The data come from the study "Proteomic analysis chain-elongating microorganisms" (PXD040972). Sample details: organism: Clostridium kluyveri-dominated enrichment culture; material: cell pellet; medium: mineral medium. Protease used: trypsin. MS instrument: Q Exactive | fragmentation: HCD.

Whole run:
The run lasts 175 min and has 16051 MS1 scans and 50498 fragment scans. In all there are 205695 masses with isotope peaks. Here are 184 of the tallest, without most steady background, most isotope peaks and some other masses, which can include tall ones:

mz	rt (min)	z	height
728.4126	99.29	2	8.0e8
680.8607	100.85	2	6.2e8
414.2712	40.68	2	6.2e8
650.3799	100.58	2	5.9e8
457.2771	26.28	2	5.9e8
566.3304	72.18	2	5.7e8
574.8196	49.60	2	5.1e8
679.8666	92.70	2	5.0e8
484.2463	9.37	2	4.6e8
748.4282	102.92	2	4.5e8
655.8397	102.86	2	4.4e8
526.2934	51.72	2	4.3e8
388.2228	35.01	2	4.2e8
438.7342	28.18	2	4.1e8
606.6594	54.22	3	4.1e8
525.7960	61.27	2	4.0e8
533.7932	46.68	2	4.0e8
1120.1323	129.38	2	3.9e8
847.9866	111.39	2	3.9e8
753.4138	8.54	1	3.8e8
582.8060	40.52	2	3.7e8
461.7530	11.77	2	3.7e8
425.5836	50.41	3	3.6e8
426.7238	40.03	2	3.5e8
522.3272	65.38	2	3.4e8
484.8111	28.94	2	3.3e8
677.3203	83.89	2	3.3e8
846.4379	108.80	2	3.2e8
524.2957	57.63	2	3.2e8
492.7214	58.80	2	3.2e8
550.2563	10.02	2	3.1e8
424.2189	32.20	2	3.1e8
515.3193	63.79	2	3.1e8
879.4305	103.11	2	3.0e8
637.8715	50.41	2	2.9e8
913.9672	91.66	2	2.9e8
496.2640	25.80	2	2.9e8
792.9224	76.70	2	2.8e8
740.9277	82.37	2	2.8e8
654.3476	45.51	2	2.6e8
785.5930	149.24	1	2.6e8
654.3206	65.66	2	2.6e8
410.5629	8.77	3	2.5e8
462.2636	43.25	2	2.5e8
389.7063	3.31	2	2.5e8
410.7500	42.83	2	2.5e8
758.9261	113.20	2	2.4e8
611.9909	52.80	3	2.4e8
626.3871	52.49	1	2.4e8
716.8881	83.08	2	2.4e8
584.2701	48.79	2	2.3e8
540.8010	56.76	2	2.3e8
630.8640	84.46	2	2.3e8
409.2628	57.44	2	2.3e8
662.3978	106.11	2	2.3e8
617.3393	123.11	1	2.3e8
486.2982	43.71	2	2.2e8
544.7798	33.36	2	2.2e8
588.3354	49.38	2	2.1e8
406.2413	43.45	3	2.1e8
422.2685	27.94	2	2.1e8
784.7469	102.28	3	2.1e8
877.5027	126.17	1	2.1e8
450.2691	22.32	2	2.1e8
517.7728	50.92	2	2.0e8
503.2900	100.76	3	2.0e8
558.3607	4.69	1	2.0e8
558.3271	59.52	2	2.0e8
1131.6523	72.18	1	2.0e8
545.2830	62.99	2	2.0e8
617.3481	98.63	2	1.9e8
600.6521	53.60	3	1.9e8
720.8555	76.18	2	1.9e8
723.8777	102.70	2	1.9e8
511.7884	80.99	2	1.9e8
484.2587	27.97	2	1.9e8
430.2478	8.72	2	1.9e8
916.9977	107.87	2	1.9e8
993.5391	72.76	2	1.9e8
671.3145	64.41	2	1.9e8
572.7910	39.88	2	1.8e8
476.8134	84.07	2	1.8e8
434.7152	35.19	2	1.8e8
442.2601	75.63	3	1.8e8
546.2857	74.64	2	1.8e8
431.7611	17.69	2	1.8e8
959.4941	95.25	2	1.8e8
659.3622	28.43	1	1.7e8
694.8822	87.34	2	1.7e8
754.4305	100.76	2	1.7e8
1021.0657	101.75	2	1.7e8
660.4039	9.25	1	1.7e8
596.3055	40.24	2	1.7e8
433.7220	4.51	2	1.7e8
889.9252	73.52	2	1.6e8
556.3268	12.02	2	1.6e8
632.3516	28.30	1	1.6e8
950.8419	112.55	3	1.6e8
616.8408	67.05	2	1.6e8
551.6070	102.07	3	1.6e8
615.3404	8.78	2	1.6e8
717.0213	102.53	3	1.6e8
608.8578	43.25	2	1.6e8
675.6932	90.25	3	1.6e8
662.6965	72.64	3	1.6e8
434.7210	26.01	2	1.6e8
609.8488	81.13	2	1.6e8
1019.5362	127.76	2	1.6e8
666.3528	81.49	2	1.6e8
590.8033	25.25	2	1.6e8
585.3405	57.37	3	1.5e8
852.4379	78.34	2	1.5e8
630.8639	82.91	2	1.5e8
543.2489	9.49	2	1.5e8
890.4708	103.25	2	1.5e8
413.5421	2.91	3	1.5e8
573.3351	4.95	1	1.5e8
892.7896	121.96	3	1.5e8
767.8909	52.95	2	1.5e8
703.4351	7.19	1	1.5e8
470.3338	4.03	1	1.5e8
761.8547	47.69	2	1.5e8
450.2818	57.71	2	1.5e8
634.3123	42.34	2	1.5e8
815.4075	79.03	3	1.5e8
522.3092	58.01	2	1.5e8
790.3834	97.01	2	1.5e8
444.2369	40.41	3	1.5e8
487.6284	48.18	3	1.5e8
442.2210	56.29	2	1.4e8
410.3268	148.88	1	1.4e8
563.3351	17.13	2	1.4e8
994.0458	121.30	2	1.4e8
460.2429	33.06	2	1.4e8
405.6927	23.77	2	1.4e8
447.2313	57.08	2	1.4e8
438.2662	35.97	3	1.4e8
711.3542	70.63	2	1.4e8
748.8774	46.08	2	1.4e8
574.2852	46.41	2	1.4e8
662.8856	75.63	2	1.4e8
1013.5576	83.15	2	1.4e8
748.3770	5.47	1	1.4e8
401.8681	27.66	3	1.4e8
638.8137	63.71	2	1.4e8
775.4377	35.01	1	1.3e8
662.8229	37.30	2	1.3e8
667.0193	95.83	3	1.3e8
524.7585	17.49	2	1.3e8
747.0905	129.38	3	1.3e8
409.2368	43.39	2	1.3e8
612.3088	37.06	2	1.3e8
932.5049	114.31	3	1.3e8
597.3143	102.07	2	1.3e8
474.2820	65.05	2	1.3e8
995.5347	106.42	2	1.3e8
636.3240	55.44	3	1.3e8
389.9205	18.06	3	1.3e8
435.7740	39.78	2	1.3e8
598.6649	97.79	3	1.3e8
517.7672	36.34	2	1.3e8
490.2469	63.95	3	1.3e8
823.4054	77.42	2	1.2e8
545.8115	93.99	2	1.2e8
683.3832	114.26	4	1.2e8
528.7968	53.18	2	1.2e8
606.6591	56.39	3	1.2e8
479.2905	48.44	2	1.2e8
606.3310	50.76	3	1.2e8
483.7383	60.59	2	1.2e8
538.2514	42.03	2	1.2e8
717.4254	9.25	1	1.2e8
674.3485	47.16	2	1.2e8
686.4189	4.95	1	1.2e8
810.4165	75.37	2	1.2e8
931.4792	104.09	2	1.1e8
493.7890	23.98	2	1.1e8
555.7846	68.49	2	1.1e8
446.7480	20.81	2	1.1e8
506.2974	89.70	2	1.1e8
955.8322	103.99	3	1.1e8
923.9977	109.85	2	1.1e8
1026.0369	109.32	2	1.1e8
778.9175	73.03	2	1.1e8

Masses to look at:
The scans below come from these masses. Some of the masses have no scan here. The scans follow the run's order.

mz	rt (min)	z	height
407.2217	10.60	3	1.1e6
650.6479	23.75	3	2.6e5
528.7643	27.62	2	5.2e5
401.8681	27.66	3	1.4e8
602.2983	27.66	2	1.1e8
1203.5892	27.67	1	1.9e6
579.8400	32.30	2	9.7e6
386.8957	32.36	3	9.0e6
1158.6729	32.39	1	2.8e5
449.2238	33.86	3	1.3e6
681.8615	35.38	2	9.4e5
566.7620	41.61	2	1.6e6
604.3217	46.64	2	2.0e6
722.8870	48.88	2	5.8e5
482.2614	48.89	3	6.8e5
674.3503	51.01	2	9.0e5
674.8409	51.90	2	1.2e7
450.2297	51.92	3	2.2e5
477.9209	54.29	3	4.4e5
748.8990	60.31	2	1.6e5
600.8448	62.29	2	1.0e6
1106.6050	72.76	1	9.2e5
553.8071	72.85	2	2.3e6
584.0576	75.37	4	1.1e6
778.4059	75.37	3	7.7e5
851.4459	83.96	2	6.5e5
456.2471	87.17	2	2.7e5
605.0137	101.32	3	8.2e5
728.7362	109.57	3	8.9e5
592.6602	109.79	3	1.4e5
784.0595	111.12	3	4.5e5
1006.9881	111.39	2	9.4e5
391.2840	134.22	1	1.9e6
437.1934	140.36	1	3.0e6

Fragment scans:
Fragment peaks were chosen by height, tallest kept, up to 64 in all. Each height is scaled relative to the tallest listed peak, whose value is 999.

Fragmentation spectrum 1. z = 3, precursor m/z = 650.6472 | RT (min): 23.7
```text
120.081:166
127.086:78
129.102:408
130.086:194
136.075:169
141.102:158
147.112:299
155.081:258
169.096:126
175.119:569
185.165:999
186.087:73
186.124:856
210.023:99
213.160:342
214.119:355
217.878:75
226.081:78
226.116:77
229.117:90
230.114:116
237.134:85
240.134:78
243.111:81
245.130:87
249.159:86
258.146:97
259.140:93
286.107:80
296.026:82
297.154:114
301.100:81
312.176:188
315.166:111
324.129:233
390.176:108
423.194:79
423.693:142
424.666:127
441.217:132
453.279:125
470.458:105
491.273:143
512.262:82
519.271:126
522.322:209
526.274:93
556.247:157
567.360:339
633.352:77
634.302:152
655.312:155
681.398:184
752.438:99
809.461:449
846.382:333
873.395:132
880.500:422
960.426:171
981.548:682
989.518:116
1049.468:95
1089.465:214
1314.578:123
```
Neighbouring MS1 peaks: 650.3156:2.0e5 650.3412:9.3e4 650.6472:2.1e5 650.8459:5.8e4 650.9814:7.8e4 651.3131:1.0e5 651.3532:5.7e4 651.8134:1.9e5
Candidate: VLGEHVHQSGSYVDEHR with an M+1 precursor - 99%
What each peak is:
* 136.075 = immonium Y
* 175.119 = y1
* 185.165 = a2
* 213.160 = b2
* 312.176 = y2
* 324.129 = int(GEH)
* 441.217 = y3
* 556.247 = y4
* 655.312 = y5
* 1049.468 = y9
* 1314.578 = y11

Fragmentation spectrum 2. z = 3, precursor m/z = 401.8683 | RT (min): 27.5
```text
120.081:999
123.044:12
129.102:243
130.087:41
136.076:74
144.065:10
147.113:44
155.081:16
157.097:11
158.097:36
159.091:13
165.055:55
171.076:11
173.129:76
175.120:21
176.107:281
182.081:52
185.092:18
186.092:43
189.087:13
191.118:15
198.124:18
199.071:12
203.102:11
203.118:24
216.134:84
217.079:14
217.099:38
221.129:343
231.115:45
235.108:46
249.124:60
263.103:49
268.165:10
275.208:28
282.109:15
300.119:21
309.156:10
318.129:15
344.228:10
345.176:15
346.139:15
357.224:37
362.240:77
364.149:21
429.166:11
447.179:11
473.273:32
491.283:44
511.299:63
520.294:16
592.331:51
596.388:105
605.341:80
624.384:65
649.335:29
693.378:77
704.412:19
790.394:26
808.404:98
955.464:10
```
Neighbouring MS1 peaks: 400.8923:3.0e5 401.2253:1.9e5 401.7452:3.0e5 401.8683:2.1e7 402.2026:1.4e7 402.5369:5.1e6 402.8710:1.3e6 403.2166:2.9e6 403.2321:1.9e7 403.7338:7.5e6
Candidate: FTFDTTESKK - 99%
What each peak is:
* 120.081 = immonium F
* 129.102 = y1-18
* 130.087 = y1-17
* 147.113 = y1
* 185.092 = int(TT-18)
* 198.124 = int(SK-18)
* 203.102 = int(TT)
* 216.134 = int(SK)
* 221.129 = a2
* 231.115 = b2-18
* 235.108 = int(FD-28)
* 249.124 = b2
* 263.103 = int(FD)
* 275.208 = y2
* 300.119 = int(DTT-18)
* 318.129 = int(DTT)
* 344.228 = y3-18
* 345.176 = int(ESK)
* 346.139 = int(TFD-18)
* 362.240 = y3
* 364.149 = int(TFD)
* 473.273 = y4-18
* 491.283 = y4
* 592.331 = y5
* 693.378 = y6
* 790.394 = y7-18
* 808.404 = y7

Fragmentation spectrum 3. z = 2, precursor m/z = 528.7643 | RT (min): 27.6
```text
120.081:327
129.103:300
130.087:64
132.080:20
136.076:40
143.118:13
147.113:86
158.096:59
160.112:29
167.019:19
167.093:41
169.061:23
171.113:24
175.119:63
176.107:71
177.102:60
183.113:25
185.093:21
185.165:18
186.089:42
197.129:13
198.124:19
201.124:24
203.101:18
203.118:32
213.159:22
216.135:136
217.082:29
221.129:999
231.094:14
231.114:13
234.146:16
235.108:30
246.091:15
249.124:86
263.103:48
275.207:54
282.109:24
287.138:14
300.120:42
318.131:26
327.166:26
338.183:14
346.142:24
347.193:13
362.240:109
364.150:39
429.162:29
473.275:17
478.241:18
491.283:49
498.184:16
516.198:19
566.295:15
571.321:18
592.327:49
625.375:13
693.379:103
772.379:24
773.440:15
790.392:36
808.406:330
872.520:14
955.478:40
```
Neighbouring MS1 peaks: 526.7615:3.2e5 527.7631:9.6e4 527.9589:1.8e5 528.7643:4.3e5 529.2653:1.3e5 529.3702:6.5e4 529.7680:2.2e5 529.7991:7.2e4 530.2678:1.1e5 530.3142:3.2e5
Compared with scan 2, this peptide measures about 147.07 Da lighter. Recurring here: scan 2's y1, y2, y3, y4, y5, y6 and y7.
Candidate: TFDTTESKK - 99%
What each peak is:
* 120.081 = immonium F
* 129.103 = y1-18
* 130.087 = y1-17
* 147.113 = y1
* 185.093 = int(TT-18)
* 198.124 = int(SK-18)
* 203.101 = int(TT)
* 216.135 = int(SK)
* 217.082 = int(DT)
* 221.129 = a2
* 231.114 = b2-18
* 235.108 = int(FD-28)
* 249.124 = b2
* 263.103 = int(FD)
* 275.207 = y2
* 300.120 = int(DTT-18)
* 318.131 = int(DTT)
* 346.142 = b3-18
* 347.193 = y6^2
* 362.240 = y3
* 364.150 = b3
* 473.275 = y4-18
* 478.241 = y8^2
* 491.283 = y4
* 592.327 = y5
* 693.379 = y6
* 790.392 = y7-18
* 808.406 = y7
* 955.478 = y8

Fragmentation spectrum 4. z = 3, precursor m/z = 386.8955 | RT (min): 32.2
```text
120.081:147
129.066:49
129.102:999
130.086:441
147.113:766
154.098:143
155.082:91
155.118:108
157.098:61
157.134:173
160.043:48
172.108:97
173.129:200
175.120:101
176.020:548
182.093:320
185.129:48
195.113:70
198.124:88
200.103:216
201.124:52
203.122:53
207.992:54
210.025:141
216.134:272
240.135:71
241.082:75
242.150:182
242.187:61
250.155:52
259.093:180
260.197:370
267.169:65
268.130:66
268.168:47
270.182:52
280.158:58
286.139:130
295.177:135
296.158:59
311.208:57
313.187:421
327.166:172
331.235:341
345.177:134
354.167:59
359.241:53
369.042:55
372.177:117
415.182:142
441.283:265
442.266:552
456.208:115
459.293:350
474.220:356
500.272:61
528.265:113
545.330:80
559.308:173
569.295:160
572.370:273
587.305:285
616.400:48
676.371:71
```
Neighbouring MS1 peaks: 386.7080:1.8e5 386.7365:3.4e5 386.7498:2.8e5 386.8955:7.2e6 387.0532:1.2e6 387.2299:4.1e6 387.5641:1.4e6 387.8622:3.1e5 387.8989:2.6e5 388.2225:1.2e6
Candidate: SKEEIIQAIK - 99%
What each peak is:
* 129.102 = y1-18
* 130.086 = y1-17
* 147.113 = y1
* 157.134 = int(AI-28)
* 172.108 = int(QA-28)
* 185.129 = int(AI)
* 198.124 = b2-18
* 200.103 = int(QA)
* 216.134 = b2
* 241.082 = int(EE-18)
* 242.150 = int(IQ)
* 242.187 = y2-18
* 259.093 = int(EE)
* 260.197 = y2
* 313.187 = int(IQA)
* 327.166 = b3-18
* 331.235 = y3
* 345.177 = b3
* 354.167 = int(EEI-18)
* 372.177 = int(EEI)
* 441.283 = y4-18
* 442.266 = y4-17
* 456.208 = b4-18
* 459.293 = y4
* 474.220 = b4
* 500.272 = int(KEEI)
* 559.308 = a5
* 569.295 = b5-18
* 587.305 = b5

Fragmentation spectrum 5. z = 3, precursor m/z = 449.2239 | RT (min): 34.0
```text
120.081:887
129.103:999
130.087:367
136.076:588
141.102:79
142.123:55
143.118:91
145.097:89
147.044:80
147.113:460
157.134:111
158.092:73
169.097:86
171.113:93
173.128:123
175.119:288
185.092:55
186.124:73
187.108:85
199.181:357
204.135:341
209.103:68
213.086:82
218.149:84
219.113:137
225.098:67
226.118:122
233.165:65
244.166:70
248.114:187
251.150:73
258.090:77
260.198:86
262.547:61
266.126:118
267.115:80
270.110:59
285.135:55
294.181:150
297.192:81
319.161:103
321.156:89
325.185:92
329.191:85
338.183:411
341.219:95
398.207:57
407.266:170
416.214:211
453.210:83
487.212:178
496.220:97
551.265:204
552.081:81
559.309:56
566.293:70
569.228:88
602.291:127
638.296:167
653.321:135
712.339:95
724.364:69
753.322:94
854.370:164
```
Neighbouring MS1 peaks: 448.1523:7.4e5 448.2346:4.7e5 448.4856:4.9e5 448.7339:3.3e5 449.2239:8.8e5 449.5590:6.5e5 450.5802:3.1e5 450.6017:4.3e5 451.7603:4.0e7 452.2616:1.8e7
Candidate: IIGAHTDSPC[Carbamidomethyl]FK - 99%
What each peak is:
* 120.081 = immonium F
* 129.103 = y1-18
* 130.087 = y1-17
* 147.113 = y1
* 199.181 = a2
* 266.126 = int(GAH)
* 294.181 = y2
* 398.207 = b8^2
* 487.212 = y8-18^2
* 496.220 = y8^2
* 551.265 = y4
* 638.296 = y5
* 753.322 = y6
* 854.370 = y7

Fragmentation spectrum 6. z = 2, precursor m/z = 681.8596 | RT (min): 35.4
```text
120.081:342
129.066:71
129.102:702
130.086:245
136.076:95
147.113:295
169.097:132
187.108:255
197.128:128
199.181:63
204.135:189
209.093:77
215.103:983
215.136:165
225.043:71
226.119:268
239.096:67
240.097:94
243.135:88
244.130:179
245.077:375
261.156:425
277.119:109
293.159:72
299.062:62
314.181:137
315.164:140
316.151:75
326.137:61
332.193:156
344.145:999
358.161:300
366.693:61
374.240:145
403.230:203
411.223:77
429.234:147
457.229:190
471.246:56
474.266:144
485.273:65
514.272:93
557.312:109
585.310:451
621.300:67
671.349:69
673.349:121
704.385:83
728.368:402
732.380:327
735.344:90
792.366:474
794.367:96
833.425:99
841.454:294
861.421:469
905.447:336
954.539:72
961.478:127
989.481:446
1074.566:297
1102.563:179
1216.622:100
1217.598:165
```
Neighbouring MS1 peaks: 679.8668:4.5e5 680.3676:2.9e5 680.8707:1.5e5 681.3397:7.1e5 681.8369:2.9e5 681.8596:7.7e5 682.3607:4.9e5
Candidate: RGGATAAFEQLNK - 99%
What each peak is:
* 120.081 = immonium F
* 129.102 = y1-18
* 130.086 = y1-17
* 147.113 = y1
* 244.130 = y2-17
* 261.156 = y2
* 293.159 = b7^2
* 315.164 = int(ATAA)
* 366.693 = b8^2
* 374.240 = y3
* 485.273 = y4-17
* 514.272 = b6
* 557.312 = a7
* 585.310 = b7
* 673.349 = precursor-17^2
* 704.385 = a8
* 732.380 = b8
* 833.425 = a9
* 861.421 = b9
* 989.481 = b10
* 1074.566 = y10-18
* 1102.563 = b11

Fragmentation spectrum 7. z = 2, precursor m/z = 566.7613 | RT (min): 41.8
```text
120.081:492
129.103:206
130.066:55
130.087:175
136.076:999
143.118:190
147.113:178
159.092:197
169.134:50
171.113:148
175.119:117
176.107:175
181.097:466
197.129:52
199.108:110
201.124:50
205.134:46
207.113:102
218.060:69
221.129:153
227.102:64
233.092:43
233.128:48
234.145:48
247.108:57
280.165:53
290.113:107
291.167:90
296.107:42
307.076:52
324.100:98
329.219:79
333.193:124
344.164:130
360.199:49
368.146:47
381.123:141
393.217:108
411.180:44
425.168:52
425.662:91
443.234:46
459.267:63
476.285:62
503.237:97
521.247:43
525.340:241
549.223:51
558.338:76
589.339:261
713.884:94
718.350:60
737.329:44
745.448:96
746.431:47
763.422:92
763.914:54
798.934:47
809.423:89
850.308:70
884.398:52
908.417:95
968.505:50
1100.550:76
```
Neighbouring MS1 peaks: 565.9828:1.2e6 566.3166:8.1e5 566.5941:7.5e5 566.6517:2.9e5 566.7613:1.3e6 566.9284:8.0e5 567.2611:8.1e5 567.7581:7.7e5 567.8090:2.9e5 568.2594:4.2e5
Candidate: YC[Carbamidomethyl]GYPVM[Oxidation]VK - 98%
What each peak is:
* 129.103 = y1-18
* 130.087 = y1-17
* 136.076 = immonium Y
* 147.113 = y1
* 296.107 = a2
* 324.100 = b2
* 329.219 = y3-64
* 344.164 = int(PVM[Oxidation])
* 381.123 = b3
* 393.217 = y3
* 443.234 = int(PVM[Oxidation]V)
* 525.340 = y5-64
* 589.339 = y5
* 809.423 = y7

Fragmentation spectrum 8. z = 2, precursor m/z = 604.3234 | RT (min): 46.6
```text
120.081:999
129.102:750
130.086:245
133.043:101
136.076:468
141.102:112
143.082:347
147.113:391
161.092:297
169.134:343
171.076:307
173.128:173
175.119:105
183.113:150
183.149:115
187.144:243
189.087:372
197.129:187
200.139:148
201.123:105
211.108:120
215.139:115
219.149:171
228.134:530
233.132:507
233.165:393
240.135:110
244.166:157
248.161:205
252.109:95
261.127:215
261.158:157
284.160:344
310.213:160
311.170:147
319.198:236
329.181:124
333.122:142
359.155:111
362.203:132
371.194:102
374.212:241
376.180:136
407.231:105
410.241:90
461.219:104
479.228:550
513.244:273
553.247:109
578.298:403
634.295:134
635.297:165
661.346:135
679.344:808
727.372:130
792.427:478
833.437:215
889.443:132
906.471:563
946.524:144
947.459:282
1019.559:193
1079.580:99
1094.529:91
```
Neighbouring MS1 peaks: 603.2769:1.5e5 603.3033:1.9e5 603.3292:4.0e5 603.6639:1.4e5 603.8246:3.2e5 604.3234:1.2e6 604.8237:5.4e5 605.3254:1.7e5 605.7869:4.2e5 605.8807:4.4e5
Candidate: STLNLTVC[Carbamidomethyl]ATK - 99%
What each peak is:
* 129.102 = y1-18
* 130.086 = y1-17
* 133.043 = immonium C(cam)
* 147.113 = y1
* 161.092 = a2
* 171.076 = b2-18
* 189.087 = b2
* 248.161 = y2
* 284.160 = b3-18
* 311.170 = int(TLN-18)
* 319.198 = y3
* 329.181 = int(TLN)
* 333.122 = int(C[Carbamidomethyl]AT)
* 461.219 = y4-18
* 479.228 = y4
* 578.298 = y5
* 679.344 = y6
* 792.427 = y7
* 889.443 = b8
* 906.471 = y8
* 1019.559 = y9
Likely interfering peptide: IFGYTIHNDK [z=2] - b2 261.158, y3 376.180, y4 513.244, y6 727.372, y8 947.459, y9 1094.529

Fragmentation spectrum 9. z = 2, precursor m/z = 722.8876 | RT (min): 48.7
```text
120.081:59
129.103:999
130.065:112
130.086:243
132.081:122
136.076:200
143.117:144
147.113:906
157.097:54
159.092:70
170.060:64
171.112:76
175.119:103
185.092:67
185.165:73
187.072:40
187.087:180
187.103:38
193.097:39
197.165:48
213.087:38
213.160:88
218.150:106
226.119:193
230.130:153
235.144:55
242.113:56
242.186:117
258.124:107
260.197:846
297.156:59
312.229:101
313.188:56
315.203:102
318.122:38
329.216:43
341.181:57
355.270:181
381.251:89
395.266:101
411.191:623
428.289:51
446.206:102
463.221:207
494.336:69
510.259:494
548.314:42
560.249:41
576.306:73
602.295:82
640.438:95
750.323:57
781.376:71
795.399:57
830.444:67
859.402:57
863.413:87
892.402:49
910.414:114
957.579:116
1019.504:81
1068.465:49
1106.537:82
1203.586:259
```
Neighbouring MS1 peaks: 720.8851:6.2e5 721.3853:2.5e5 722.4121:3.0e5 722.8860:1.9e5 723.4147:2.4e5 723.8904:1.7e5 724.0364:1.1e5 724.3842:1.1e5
Candidate: KIPSGVLC[Carbamidomethyl]MGSPAK - 99%
What each peak is:
* 129.103 = y1-18
* 130.086 = y1-17
* 147.113 = y1
* 218.150 = y2
* 242.113 = int(PSG)
* 242.186 = b2
* 315.203 = y3
* 341.181 = int(PSGV)
* 510.259 = y10^2
* 602.295 = y12^2
* 750.323 = y7
* 863.413 = y8
* 1019.504 = y10
* 1106.537 = y11
* 1203.586 = y12

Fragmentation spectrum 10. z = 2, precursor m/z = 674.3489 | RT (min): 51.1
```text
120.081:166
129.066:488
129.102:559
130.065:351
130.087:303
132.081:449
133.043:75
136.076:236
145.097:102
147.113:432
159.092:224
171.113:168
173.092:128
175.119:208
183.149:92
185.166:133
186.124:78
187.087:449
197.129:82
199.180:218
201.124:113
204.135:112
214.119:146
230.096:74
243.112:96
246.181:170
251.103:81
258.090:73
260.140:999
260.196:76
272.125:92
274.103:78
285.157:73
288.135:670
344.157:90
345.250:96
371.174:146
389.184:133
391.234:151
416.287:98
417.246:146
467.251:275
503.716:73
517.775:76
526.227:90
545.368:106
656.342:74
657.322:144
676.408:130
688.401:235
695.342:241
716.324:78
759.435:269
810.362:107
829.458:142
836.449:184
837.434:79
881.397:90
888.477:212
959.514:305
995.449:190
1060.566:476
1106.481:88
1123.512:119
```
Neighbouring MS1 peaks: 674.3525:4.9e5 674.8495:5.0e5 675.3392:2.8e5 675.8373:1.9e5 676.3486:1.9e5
Candidate: TWTAEAGTNAVVK - 99%
What each peak is:
* 129.102 = y1-18
* 130.087 = y1-17
* 147.113 = y1
* 159.092 = immonium W
* 246.181 = y2
* 260.140 = a2
* 272.125 = int(AEA)
* 285.157 = int(NAV)
* 288.135 = b2
* 344.157 = int(AGTN)
* 345.250 = y3
* 371.174 = b3-18
* 389.184 = b3
* 416.287 = y4
* 688.401 = y7
* 759.435 = y8
* 888.477 = y9
* 959.514 = y10
* 1060.566 = y11

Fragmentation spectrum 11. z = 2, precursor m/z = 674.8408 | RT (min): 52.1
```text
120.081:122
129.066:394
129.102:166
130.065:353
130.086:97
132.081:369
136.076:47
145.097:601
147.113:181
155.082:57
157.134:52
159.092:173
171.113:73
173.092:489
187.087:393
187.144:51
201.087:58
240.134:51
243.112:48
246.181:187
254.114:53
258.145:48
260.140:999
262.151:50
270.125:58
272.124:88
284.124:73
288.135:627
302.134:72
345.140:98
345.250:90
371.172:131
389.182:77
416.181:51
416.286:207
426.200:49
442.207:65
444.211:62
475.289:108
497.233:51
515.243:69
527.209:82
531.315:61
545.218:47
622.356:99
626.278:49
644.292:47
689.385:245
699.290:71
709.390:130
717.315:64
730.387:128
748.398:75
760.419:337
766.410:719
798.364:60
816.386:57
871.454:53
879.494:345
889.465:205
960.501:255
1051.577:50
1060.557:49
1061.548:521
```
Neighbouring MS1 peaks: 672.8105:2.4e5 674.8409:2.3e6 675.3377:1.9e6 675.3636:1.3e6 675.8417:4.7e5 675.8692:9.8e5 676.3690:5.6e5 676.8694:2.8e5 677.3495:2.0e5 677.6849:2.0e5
Compared with scan 10, this peptide measures about 0.98 Da heavier. Recurring here: scan 10's b2, b3, y1, y2, y3 and y4. Moved by the same mass: scan 10's y7 to 689.385, y8 to 760.419, y9 to 889.465, y10 to 960.501, y11 to 1061.548.
Candidate: TWTAEAGTN[Deamidated]AVVK - 99%
What each peak is:
* 129.066 = int(AG)
* 129.102 = y1-18
* 130.086 = y1-17
* 145.097 = int(TA-28)
* 147.113 = y1
* 155.082 = int(TA-18)
* 159.092 = immonium W
* 171.113 = int(AV)
* 173.092 = int(TA)
* 201.087 = int(AE)
* 246.181 = y2
* 254.114 = int(AEA-18)
* 260.140 = a2
* 270.125 = b2-18
* 272.124 = int(AEA)
* 284.124 = int(TAE-18)
* 288.135 = b2
* 302.134 = int(TAE)
* 345.140 = int(AGTN[Deamidated])
* 345.250 = y3
* 371.172 = b3-18
* 389.182 = b3
* 416.286 = y4
* 442.207 = b4-18
* 531.315 = y5
* 689.385 = y7
* 717.315 = b7
* 760.419 = y8
* 871.454 = y9-18
* 889.465 = y9
* 960.501 = y10
* 1061.548 = y11

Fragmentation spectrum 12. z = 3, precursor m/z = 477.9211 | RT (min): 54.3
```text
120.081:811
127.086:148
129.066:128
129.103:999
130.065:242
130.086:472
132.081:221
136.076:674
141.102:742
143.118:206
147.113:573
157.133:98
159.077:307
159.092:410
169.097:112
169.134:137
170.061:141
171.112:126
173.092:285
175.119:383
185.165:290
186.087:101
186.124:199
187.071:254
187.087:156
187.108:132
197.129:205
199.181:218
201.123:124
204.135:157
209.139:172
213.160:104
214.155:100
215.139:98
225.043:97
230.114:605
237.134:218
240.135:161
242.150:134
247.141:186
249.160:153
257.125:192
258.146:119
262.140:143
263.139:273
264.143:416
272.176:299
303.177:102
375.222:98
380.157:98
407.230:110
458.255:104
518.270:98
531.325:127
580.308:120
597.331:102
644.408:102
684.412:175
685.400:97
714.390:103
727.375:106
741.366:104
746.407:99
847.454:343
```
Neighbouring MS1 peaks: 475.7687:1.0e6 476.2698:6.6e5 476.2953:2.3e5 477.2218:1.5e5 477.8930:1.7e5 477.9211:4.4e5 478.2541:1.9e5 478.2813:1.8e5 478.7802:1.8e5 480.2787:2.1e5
Candidate: LWDAVTNEKLDK - 90%
What each peak is:
* 129.103 = y1-18
* 130.086 = y1-17
* 147.113 = y1
* 159.092 = immonium W
* 262.140 = y2
* 272.176 = a2
* 375.222 = y3
* 746.407 = y6
* 847.454 = y7

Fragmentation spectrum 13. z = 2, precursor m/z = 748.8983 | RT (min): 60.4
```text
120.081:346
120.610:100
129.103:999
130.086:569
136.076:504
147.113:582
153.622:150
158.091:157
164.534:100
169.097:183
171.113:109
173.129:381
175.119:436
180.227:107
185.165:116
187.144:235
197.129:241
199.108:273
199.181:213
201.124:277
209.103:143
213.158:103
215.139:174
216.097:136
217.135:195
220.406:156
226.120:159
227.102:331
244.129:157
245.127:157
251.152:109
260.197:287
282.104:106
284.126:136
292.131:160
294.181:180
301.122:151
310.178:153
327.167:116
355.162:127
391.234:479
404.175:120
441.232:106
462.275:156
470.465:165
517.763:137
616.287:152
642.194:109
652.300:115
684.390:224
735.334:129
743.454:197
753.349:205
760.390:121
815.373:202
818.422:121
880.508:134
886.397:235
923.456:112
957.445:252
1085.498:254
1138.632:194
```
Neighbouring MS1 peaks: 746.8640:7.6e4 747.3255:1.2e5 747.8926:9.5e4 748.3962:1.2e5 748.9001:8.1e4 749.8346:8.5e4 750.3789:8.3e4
Candidate: TVMHFHPAIAPFK with an M+1 precursor - 99%
What each peak is:
* 120.081 = immonium F
* 129.103 = y1-18
* 130.086 = y1-17
* 147.113 = y1
* 173.129 = a2
* 201.124 = b2
* 294.181 = y2
* 391.234 = y3
* 462.275 = y4
* 517.763 = b9^2
* 616.287 = b5
* 735.334 = b6-18
* 743.454 = y7
* 753.349 = b6
* 880.508 = y8

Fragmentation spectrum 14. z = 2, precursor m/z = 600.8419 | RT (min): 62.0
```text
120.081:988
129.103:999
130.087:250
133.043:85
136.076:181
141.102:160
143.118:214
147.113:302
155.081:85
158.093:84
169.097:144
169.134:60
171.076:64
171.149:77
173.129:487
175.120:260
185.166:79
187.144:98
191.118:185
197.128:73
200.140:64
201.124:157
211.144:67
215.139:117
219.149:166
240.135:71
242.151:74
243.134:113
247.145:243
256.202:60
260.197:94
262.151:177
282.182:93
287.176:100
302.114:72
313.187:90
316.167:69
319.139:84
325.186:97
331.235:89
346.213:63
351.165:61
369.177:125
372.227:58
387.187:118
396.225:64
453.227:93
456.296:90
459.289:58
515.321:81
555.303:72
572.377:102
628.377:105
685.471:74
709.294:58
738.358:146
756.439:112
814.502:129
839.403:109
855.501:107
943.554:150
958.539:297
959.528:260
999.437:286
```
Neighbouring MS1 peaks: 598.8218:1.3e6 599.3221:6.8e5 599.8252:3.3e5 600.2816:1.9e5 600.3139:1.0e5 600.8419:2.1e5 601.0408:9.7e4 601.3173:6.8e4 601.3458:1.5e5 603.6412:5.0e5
Compared with scan 4, the neutral mass is about 42.00 Da heavier. The peaks in common include scan 4's y1, y2, y3 and y4. Shifted by that mass: scan 4's b3 to 387.187.
Candidate: [Acetyl]-SKEEIIQAIK - 90%
What each peak is:
* 129.103 = y1-18
* 130.087 = y1-17
* 147.113 = y1
* 240.135 = b2-18
* 260.197 = y2
* 331.235 = y3
* 369.177 = b3-18
* 387.187 = b3
* 459.289 = y4
* 572.377 = y5
* 685.471 = y6
* 814.502 = y7
* 943.554 = y8

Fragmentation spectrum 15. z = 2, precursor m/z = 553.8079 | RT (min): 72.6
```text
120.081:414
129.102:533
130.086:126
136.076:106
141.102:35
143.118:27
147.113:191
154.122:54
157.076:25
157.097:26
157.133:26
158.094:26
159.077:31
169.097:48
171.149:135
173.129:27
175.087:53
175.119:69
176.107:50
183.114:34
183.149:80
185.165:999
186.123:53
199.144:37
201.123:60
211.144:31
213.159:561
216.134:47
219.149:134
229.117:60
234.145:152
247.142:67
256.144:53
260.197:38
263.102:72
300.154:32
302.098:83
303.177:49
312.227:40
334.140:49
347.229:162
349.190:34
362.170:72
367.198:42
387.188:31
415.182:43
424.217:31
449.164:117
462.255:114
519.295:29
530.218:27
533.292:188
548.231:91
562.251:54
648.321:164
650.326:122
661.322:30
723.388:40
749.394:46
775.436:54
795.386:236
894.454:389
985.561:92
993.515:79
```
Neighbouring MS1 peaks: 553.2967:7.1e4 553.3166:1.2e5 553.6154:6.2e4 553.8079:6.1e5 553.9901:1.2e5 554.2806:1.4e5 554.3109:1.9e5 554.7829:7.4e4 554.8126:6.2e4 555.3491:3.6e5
Candidate: IVVFDADLSK - 99%
What each peak is:
* 120.081 = immonium F
* 129.102 = y1-18
* 130.086 = y1-17
* 147.113 = y1
* 171.149 = int(VV-28)
* 173.129 = int(LS-28)
* 183.114 = int(LS-18)
* 185.165 = a2
* 199.144 = int(VV)
* 201.123 = int(LS)
* 213.159 = b2
* 216.134 = y2-18
* 219.149 = int(VF-28)
* 229.117 = int(DL)
* 234.145 = y2
* 247.142 = int(VF)
* 263.102 = int(FD)
* 300.154 = int(ADL)
* 302.098 = int(DAD)
* 312.227 = b3
* 334.140 = int(FDA)
* 347.229 = y3
* 362.170 = int(VFD)
* 387.188 = int(ADLS)
* 415.182 = int(DADL)
* 449.164 = int(FDAD)
* 462.255 = y4
* 533.292 = y5
* 648.321 = y6
* 795.386 = y7
* 894.454 = y8
* 993.515 = y9

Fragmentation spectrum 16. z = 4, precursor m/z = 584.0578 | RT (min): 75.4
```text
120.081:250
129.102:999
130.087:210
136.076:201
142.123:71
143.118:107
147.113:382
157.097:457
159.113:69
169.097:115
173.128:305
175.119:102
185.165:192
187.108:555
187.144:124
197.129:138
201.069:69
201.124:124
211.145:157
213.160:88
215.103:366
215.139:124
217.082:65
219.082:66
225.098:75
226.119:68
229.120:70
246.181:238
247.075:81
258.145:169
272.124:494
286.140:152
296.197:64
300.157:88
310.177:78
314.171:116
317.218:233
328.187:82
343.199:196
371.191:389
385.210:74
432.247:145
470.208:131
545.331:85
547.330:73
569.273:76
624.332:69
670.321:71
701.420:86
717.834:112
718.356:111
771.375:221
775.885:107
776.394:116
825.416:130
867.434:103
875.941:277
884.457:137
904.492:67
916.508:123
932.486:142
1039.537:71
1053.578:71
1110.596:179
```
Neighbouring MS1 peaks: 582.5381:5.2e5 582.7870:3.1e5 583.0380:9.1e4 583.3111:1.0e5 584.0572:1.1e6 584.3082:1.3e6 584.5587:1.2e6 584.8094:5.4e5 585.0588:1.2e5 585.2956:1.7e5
Candidate: VGVDVITVDTSHGHSQGVLDAVK - 99%
What each peak is:
* 129.102 = a2
* 130.087 = y1-17
* 147.113 = y1
* 157.097 = b2
* 159.113 = y3^2
* 173.128 = int(TV-28)
* 185.165 = int(VI-28)
* 187.108 = int(VD-28)
* 187.144 = int(IT-28)
* 197.129 = int(IT-18)
* 201.124 = int(TV)
* 213.160 = int(VI)
* 215.103 = int(VD)
* 215.139 = int(IT)
* 217.082 = int(DT)
* 225.098 = int(SH)
* 229.120 = int(LD)
* 246.181 = y2
* 272.124 = int(GVD)
* 286.140 = int(DAV)
* 300.157 = int(LDA)
* 314.171 = int(VDV)
* 317.218 = y3
* 328.187 = int(DVI)
* 343.199 = a4
* 371.191 = b4
* 385.210 = int(GVLD)
* 432.247 = y4
* 545.331 = y5
* 624.332 = y12^2
* 701.420 = y7
* 775.885 = y15^2
* 776.394 = y15^2 iso1
* 825.416 = y16^2
* 867.434 = y17-17^2
* 875.941 = y17^2
* 916.508 = y9
* 932.486 = y18^2
* 1039.537 = y20^2
* 1053.578 = y10
* 1110.596 = y11

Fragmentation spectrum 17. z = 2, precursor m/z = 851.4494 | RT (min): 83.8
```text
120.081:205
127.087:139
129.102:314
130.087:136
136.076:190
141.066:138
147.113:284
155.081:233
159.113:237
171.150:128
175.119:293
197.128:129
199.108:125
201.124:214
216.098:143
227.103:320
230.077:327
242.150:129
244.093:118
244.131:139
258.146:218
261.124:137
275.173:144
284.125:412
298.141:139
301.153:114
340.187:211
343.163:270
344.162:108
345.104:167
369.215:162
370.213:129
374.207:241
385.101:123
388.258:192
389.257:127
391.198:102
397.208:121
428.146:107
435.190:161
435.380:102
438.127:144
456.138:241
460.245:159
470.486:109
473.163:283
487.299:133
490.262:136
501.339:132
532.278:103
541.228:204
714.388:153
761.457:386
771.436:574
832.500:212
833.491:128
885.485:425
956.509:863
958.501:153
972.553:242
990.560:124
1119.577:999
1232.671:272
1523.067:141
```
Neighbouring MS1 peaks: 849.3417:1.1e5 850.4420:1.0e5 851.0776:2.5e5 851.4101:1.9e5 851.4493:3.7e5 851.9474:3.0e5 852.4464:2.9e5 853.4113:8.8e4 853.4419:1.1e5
Candidate: SVGPELYANPALVTDR - 90%
What each peak is:
* 136.076 = immonium Y
* 159.113 = a2
* 175.119 = y1
* 244.131 = b3
* 284.125 = int(GPE)
* 340.187 = int(PEL)
* 391.198 = y3
* 397.208 = int(GPEL)
* 490.262 = y4
* 771.436 = y7
* 885.485 = y8
* 956.509 = y9
* 1119.577 = y10
* 1232.671 = y11

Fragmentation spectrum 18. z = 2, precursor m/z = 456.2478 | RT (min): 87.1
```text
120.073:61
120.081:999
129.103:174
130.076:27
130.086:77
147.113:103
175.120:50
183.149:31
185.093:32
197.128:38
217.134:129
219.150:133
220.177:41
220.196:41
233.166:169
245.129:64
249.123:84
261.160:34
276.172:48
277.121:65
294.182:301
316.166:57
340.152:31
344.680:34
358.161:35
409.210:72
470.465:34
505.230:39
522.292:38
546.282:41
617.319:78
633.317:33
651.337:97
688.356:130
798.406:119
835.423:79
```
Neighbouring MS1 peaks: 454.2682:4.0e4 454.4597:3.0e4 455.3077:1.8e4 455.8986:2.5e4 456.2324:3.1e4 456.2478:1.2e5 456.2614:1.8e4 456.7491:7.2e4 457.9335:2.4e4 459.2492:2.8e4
Candidate: IFELDFK - 99%
What each peak is:
* 120.081 = immonium F
* 129.103 = y1-18
* 130.086 = y1-17
* 147.113 = y1
* 233.166 = a2
* 249.123 = int(FE-28)
* 261.160 = b2
* 276.172 = y2-18
* 277.121 = int(FE)
* 294.182 = y2
* 340.152 = int(ELD-18)
* 358.161 = int(ELD)
* 409.210 = y3
* 505.230 = int(FELD)
* 522.292 = y4
* 651.337 = y5
* 798.406 = y6

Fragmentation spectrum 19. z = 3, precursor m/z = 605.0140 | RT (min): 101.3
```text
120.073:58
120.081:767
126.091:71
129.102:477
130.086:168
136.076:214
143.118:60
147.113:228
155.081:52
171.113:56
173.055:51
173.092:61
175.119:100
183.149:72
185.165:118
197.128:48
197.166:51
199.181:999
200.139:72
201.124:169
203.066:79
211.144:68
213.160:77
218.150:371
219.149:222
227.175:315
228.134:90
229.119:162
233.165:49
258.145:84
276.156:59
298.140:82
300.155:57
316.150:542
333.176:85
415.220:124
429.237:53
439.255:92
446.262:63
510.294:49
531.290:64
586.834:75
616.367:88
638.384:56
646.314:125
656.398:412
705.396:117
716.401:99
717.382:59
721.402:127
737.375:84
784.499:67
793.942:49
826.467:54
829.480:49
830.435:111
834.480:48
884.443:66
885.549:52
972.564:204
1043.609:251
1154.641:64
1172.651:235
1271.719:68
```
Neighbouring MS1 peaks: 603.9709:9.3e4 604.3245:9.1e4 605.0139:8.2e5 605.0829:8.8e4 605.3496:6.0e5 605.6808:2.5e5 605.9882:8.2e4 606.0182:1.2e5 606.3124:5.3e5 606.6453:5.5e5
Candidate: LLSDLVEASTKPILDAK - 99%
What each peak is:
* 129.102 = y1-18
* 130.086 = y1-17
* 147.113 = y1
* 183.149 = int(PI-28)
* 185.165 = int(LV-28)
* 199.181 = a2
* 200.139 = y2-18
* 201.124 = y2-17
* 203.066 = int(SD)
* 211.144 = int(PI)
* 213.160 = int(LV)
* 218.150 = y2
* 227.175 = b2
* 229.119 = int(DL)
* 300.155 = int(VEA)
* 316.150 = y3-17
* 333.176 = y3
* 415.220 = int(SDLV)
* 429.237 = b4
* 439.255 = int(PILD)
* 446.262 = y4
* 510.294 = int(PILDA)
* 586.834 = y11^2
* 638.384 = y6-18
* 656.398 = y6
* 784.499 = y7
* 793.942 = y15^2
* 885.549 = y8
* 972.564 = y9
* 1043.609 = y10
* 1154.641 = y11-18
* 1172.651 = y11
* 1271.719 = y12

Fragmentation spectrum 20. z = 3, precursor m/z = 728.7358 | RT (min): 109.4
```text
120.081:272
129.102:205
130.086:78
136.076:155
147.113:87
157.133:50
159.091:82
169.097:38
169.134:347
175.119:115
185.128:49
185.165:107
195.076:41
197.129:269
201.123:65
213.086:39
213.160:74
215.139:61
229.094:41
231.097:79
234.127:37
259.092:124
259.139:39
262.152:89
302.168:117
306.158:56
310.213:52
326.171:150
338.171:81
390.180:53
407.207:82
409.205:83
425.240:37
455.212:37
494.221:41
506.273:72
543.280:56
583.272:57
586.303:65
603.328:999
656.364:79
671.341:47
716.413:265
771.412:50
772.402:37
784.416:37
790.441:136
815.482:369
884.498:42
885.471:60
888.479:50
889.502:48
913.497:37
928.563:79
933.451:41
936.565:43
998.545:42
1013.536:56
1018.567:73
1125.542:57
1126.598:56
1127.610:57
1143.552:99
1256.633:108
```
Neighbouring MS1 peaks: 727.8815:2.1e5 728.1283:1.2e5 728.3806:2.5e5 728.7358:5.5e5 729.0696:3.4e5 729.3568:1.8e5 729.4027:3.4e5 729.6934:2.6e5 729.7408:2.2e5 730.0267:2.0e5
Candidate: E[Methyl]ELSGALKADDLIVIPVMTR - 35% or EE[Methyl]LSGALKADDLIVIPVMTR - 35% or anything else - 30%
Too few site-determining ions to place the modification firmly.
What each peak is, taking the likeliest candidate:
* 157.133 = int(AL-28)
* 169.134 = int(PV-28)
* 175.119 = y1
* 185.128 = int(AL)
* 185.165 = int(IV-28)
* 197.129 = int(PV)
* 201.123 = int(LS)
* 213.160 = int(IV)
* 259.139 = y2-17
* 302.168 = y5^2
* 310.213 = int(VIP)
* 390.180 = y3-17
* 407.207 = y3
* 455.212 = b4-18
* 506.273 = y4
* 583.272 = b6-18
* 586.303 = y5-17
* 603.328 = y5
* 716.413 = y6
* 815.482 = y7
* 889.502 = b17^2
* 913.497 = b9
* 928.563 = y8
* 1125.542 = b11-18
* 1143.552 = b11
* 1256.633 = b12

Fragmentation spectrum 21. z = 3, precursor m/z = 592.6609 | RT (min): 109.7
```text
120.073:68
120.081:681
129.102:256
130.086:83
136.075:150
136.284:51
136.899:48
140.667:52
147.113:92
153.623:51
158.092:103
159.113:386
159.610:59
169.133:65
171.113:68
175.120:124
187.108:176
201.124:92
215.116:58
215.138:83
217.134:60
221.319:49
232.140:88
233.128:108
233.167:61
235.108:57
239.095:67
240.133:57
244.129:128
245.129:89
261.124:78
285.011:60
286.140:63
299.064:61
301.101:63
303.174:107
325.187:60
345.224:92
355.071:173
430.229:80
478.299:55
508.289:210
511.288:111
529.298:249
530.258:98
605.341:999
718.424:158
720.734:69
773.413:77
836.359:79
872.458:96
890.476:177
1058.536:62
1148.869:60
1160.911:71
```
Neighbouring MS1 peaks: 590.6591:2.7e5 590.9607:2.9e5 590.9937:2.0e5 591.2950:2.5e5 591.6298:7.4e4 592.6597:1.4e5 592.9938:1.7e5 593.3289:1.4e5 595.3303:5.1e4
Candidate: SVDKVPFLGDLPYLGR - 99%
What each peak is:
* 120.081 = immonium F
* 136.075 = immonium Y
* 158.092 = y1-17
* 159.113 = a2
* 171.113 = int(LG)
* 175.120 = y1
* 187.108 = b2
* 215.116 = y2-17
* 217.134 = int(PF-28)
* 232.140 = y2
* 233.128 = int(PY-28)
* 244.129 = int(DK)
* 245.129 = int(PF)
* 261.124 = int(PY)
* 286.140 = int(LGD)
* 303.174 = y5^2
* 345.224 = y3
* 430.229 = b4
* 508.289 = y4
* 511.288 = b5-18
* 529.298 = b5
* 530.258 = int(PFLGD)
* 605.341 = y5
* 718.424 = y6
* 773.413 = b7
* 872.458 = y8-18
* 890.476 = y8

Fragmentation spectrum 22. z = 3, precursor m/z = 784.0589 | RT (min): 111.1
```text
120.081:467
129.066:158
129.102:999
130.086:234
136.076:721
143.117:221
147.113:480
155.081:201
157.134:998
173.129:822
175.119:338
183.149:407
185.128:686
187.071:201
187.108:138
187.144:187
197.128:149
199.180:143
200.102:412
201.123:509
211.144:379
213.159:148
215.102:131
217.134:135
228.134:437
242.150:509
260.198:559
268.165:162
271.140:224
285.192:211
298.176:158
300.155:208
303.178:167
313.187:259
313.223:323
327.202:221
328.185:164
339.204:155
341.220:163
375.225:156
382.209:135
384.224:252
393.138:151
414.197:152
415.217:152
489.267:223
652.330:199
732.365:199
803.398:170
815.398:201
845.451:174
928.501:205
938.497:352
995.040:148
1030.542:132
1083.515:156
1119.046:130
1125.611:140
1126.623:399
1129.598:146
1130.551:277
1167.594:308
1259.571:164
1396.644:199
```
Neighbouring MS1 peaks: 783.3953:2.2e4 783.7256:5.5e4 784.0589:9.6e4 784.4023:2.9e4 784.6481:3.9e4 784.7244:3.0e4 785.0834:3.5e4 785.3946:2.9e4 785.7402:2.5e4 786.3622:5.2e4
Candidate: IAGAALDVIEHESDLYYNDLK with an M+1 precursor - 99%
What each peak is:
* 129.102 = y1-18
* 130.086 = y1-17
* 136.076 = immonium Y
* 147.113 = y1
* 157.134 = a2
* 185.128 = b2
* 200.102 = int(AGA)
* 242.150 = b3
* 260.198 = y2
* 271.140 = int(AGAA)
* 285.192 = a4
* 300.155 = int(ALD)
* 313.187 = b4
* 328.185 = int(LDV)
* 375.225 = y3
* 384.224 = b5
* 393.138 = int(YND)
* 489.267 = y4
* 652.330 = y5
* 815.398 = y6
* 1259.571 = y10
* 1396.644 = y11

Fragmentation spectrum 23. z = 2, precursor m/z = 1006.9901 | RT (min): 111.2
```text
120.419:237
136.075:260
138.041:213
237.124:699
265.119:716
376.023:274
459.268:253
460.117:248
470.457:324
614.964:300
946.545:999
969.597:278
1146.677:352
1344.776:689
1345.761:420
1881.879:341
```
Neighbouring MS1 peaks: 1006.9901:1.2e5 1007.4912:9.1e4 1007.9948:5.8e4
Candidate: TYEC[Carbamidomethyl]DPTSIFGGIIAVNR - 90%
What each peak is:
* 136.075 = immonium Y
* 237.124 = a2
* 265.119 = b2
* 459.268 = y4
* 946.545 = y9
* 1146.677 = y11
* 1344.776 = y13

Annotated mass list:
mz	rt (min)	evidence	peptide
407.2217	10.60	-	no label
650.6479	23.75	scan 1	VLGEHVHQSGSYVDEHR with an M+1 precursor
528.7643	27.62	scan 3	TFDTTESKK
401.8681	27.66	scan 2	FTFDTTESKK
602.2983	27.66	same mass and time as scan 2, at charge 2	FTFDTTESKK
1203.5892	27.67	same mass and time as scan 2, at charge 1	FTFDTTESKK
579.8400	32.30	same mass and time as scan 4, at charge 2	SKEEIIQAIK
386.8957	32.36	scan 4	SKEEIIQAIK
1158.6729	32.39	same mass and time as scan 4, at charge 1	SKEEIIQAIK
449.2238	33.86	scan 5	IIGAHTDSPC[Carbamidomethyl]FK
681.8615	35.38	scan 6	RGGATAAFEQLNK
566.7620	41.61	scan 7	YC[Carbamidomethyl]GYPVM[Oxidation]VK
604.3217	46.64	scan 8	STLNLTVC[Carbamidomethyl]ATK
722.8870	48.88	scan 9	KIPSGVLC[Carbamidomethyl]MGSPAK
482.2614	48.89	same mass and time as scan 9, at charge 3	KIPSGVLC[Carbamidomethyl]MGSPAK
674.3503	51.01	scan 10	TWTAEAGTNAVVK
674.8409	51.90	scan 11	TWTAEAGTN[Deamidated]AVVK
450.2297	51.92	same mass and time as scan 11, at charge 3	TWTAEAGTN[Deamidated]AVVK
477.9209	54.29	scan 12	LWDAVTNEKLDK
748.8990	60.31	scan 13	TVMHFHPAIAPFK with an M+1 precursor
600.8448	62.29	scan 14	[Acetyl]-SKEEIIQAIK
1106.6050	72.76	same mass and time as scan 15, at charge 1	IVVFDADLSK
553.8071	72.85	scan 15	IVVFDADLSK
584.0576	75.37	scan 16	VGVDVITVDTSHGHSQGVLDAVK
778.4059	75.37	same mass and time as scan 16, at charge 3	VGVDVITVDTSHGHSQGVLDAVK
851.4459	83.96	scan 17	SVGPELYANPALVTDR
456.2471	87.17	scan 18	IFELDFK
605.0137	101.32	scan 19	LLSDLVEASTKPILDAK
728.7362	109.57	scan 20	E[Methyl]ELSGALKADDLIVIPVMTR (only a guess)
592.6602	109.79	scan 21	SVDKVPFLGDLPYLGR
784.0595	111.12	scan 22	IAGAALDVIEHESDLYYNDLK with an M+1 precursor
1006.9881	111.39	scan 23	TYEC[Carbamidomethyl]DPTSIFGGIIAVNR
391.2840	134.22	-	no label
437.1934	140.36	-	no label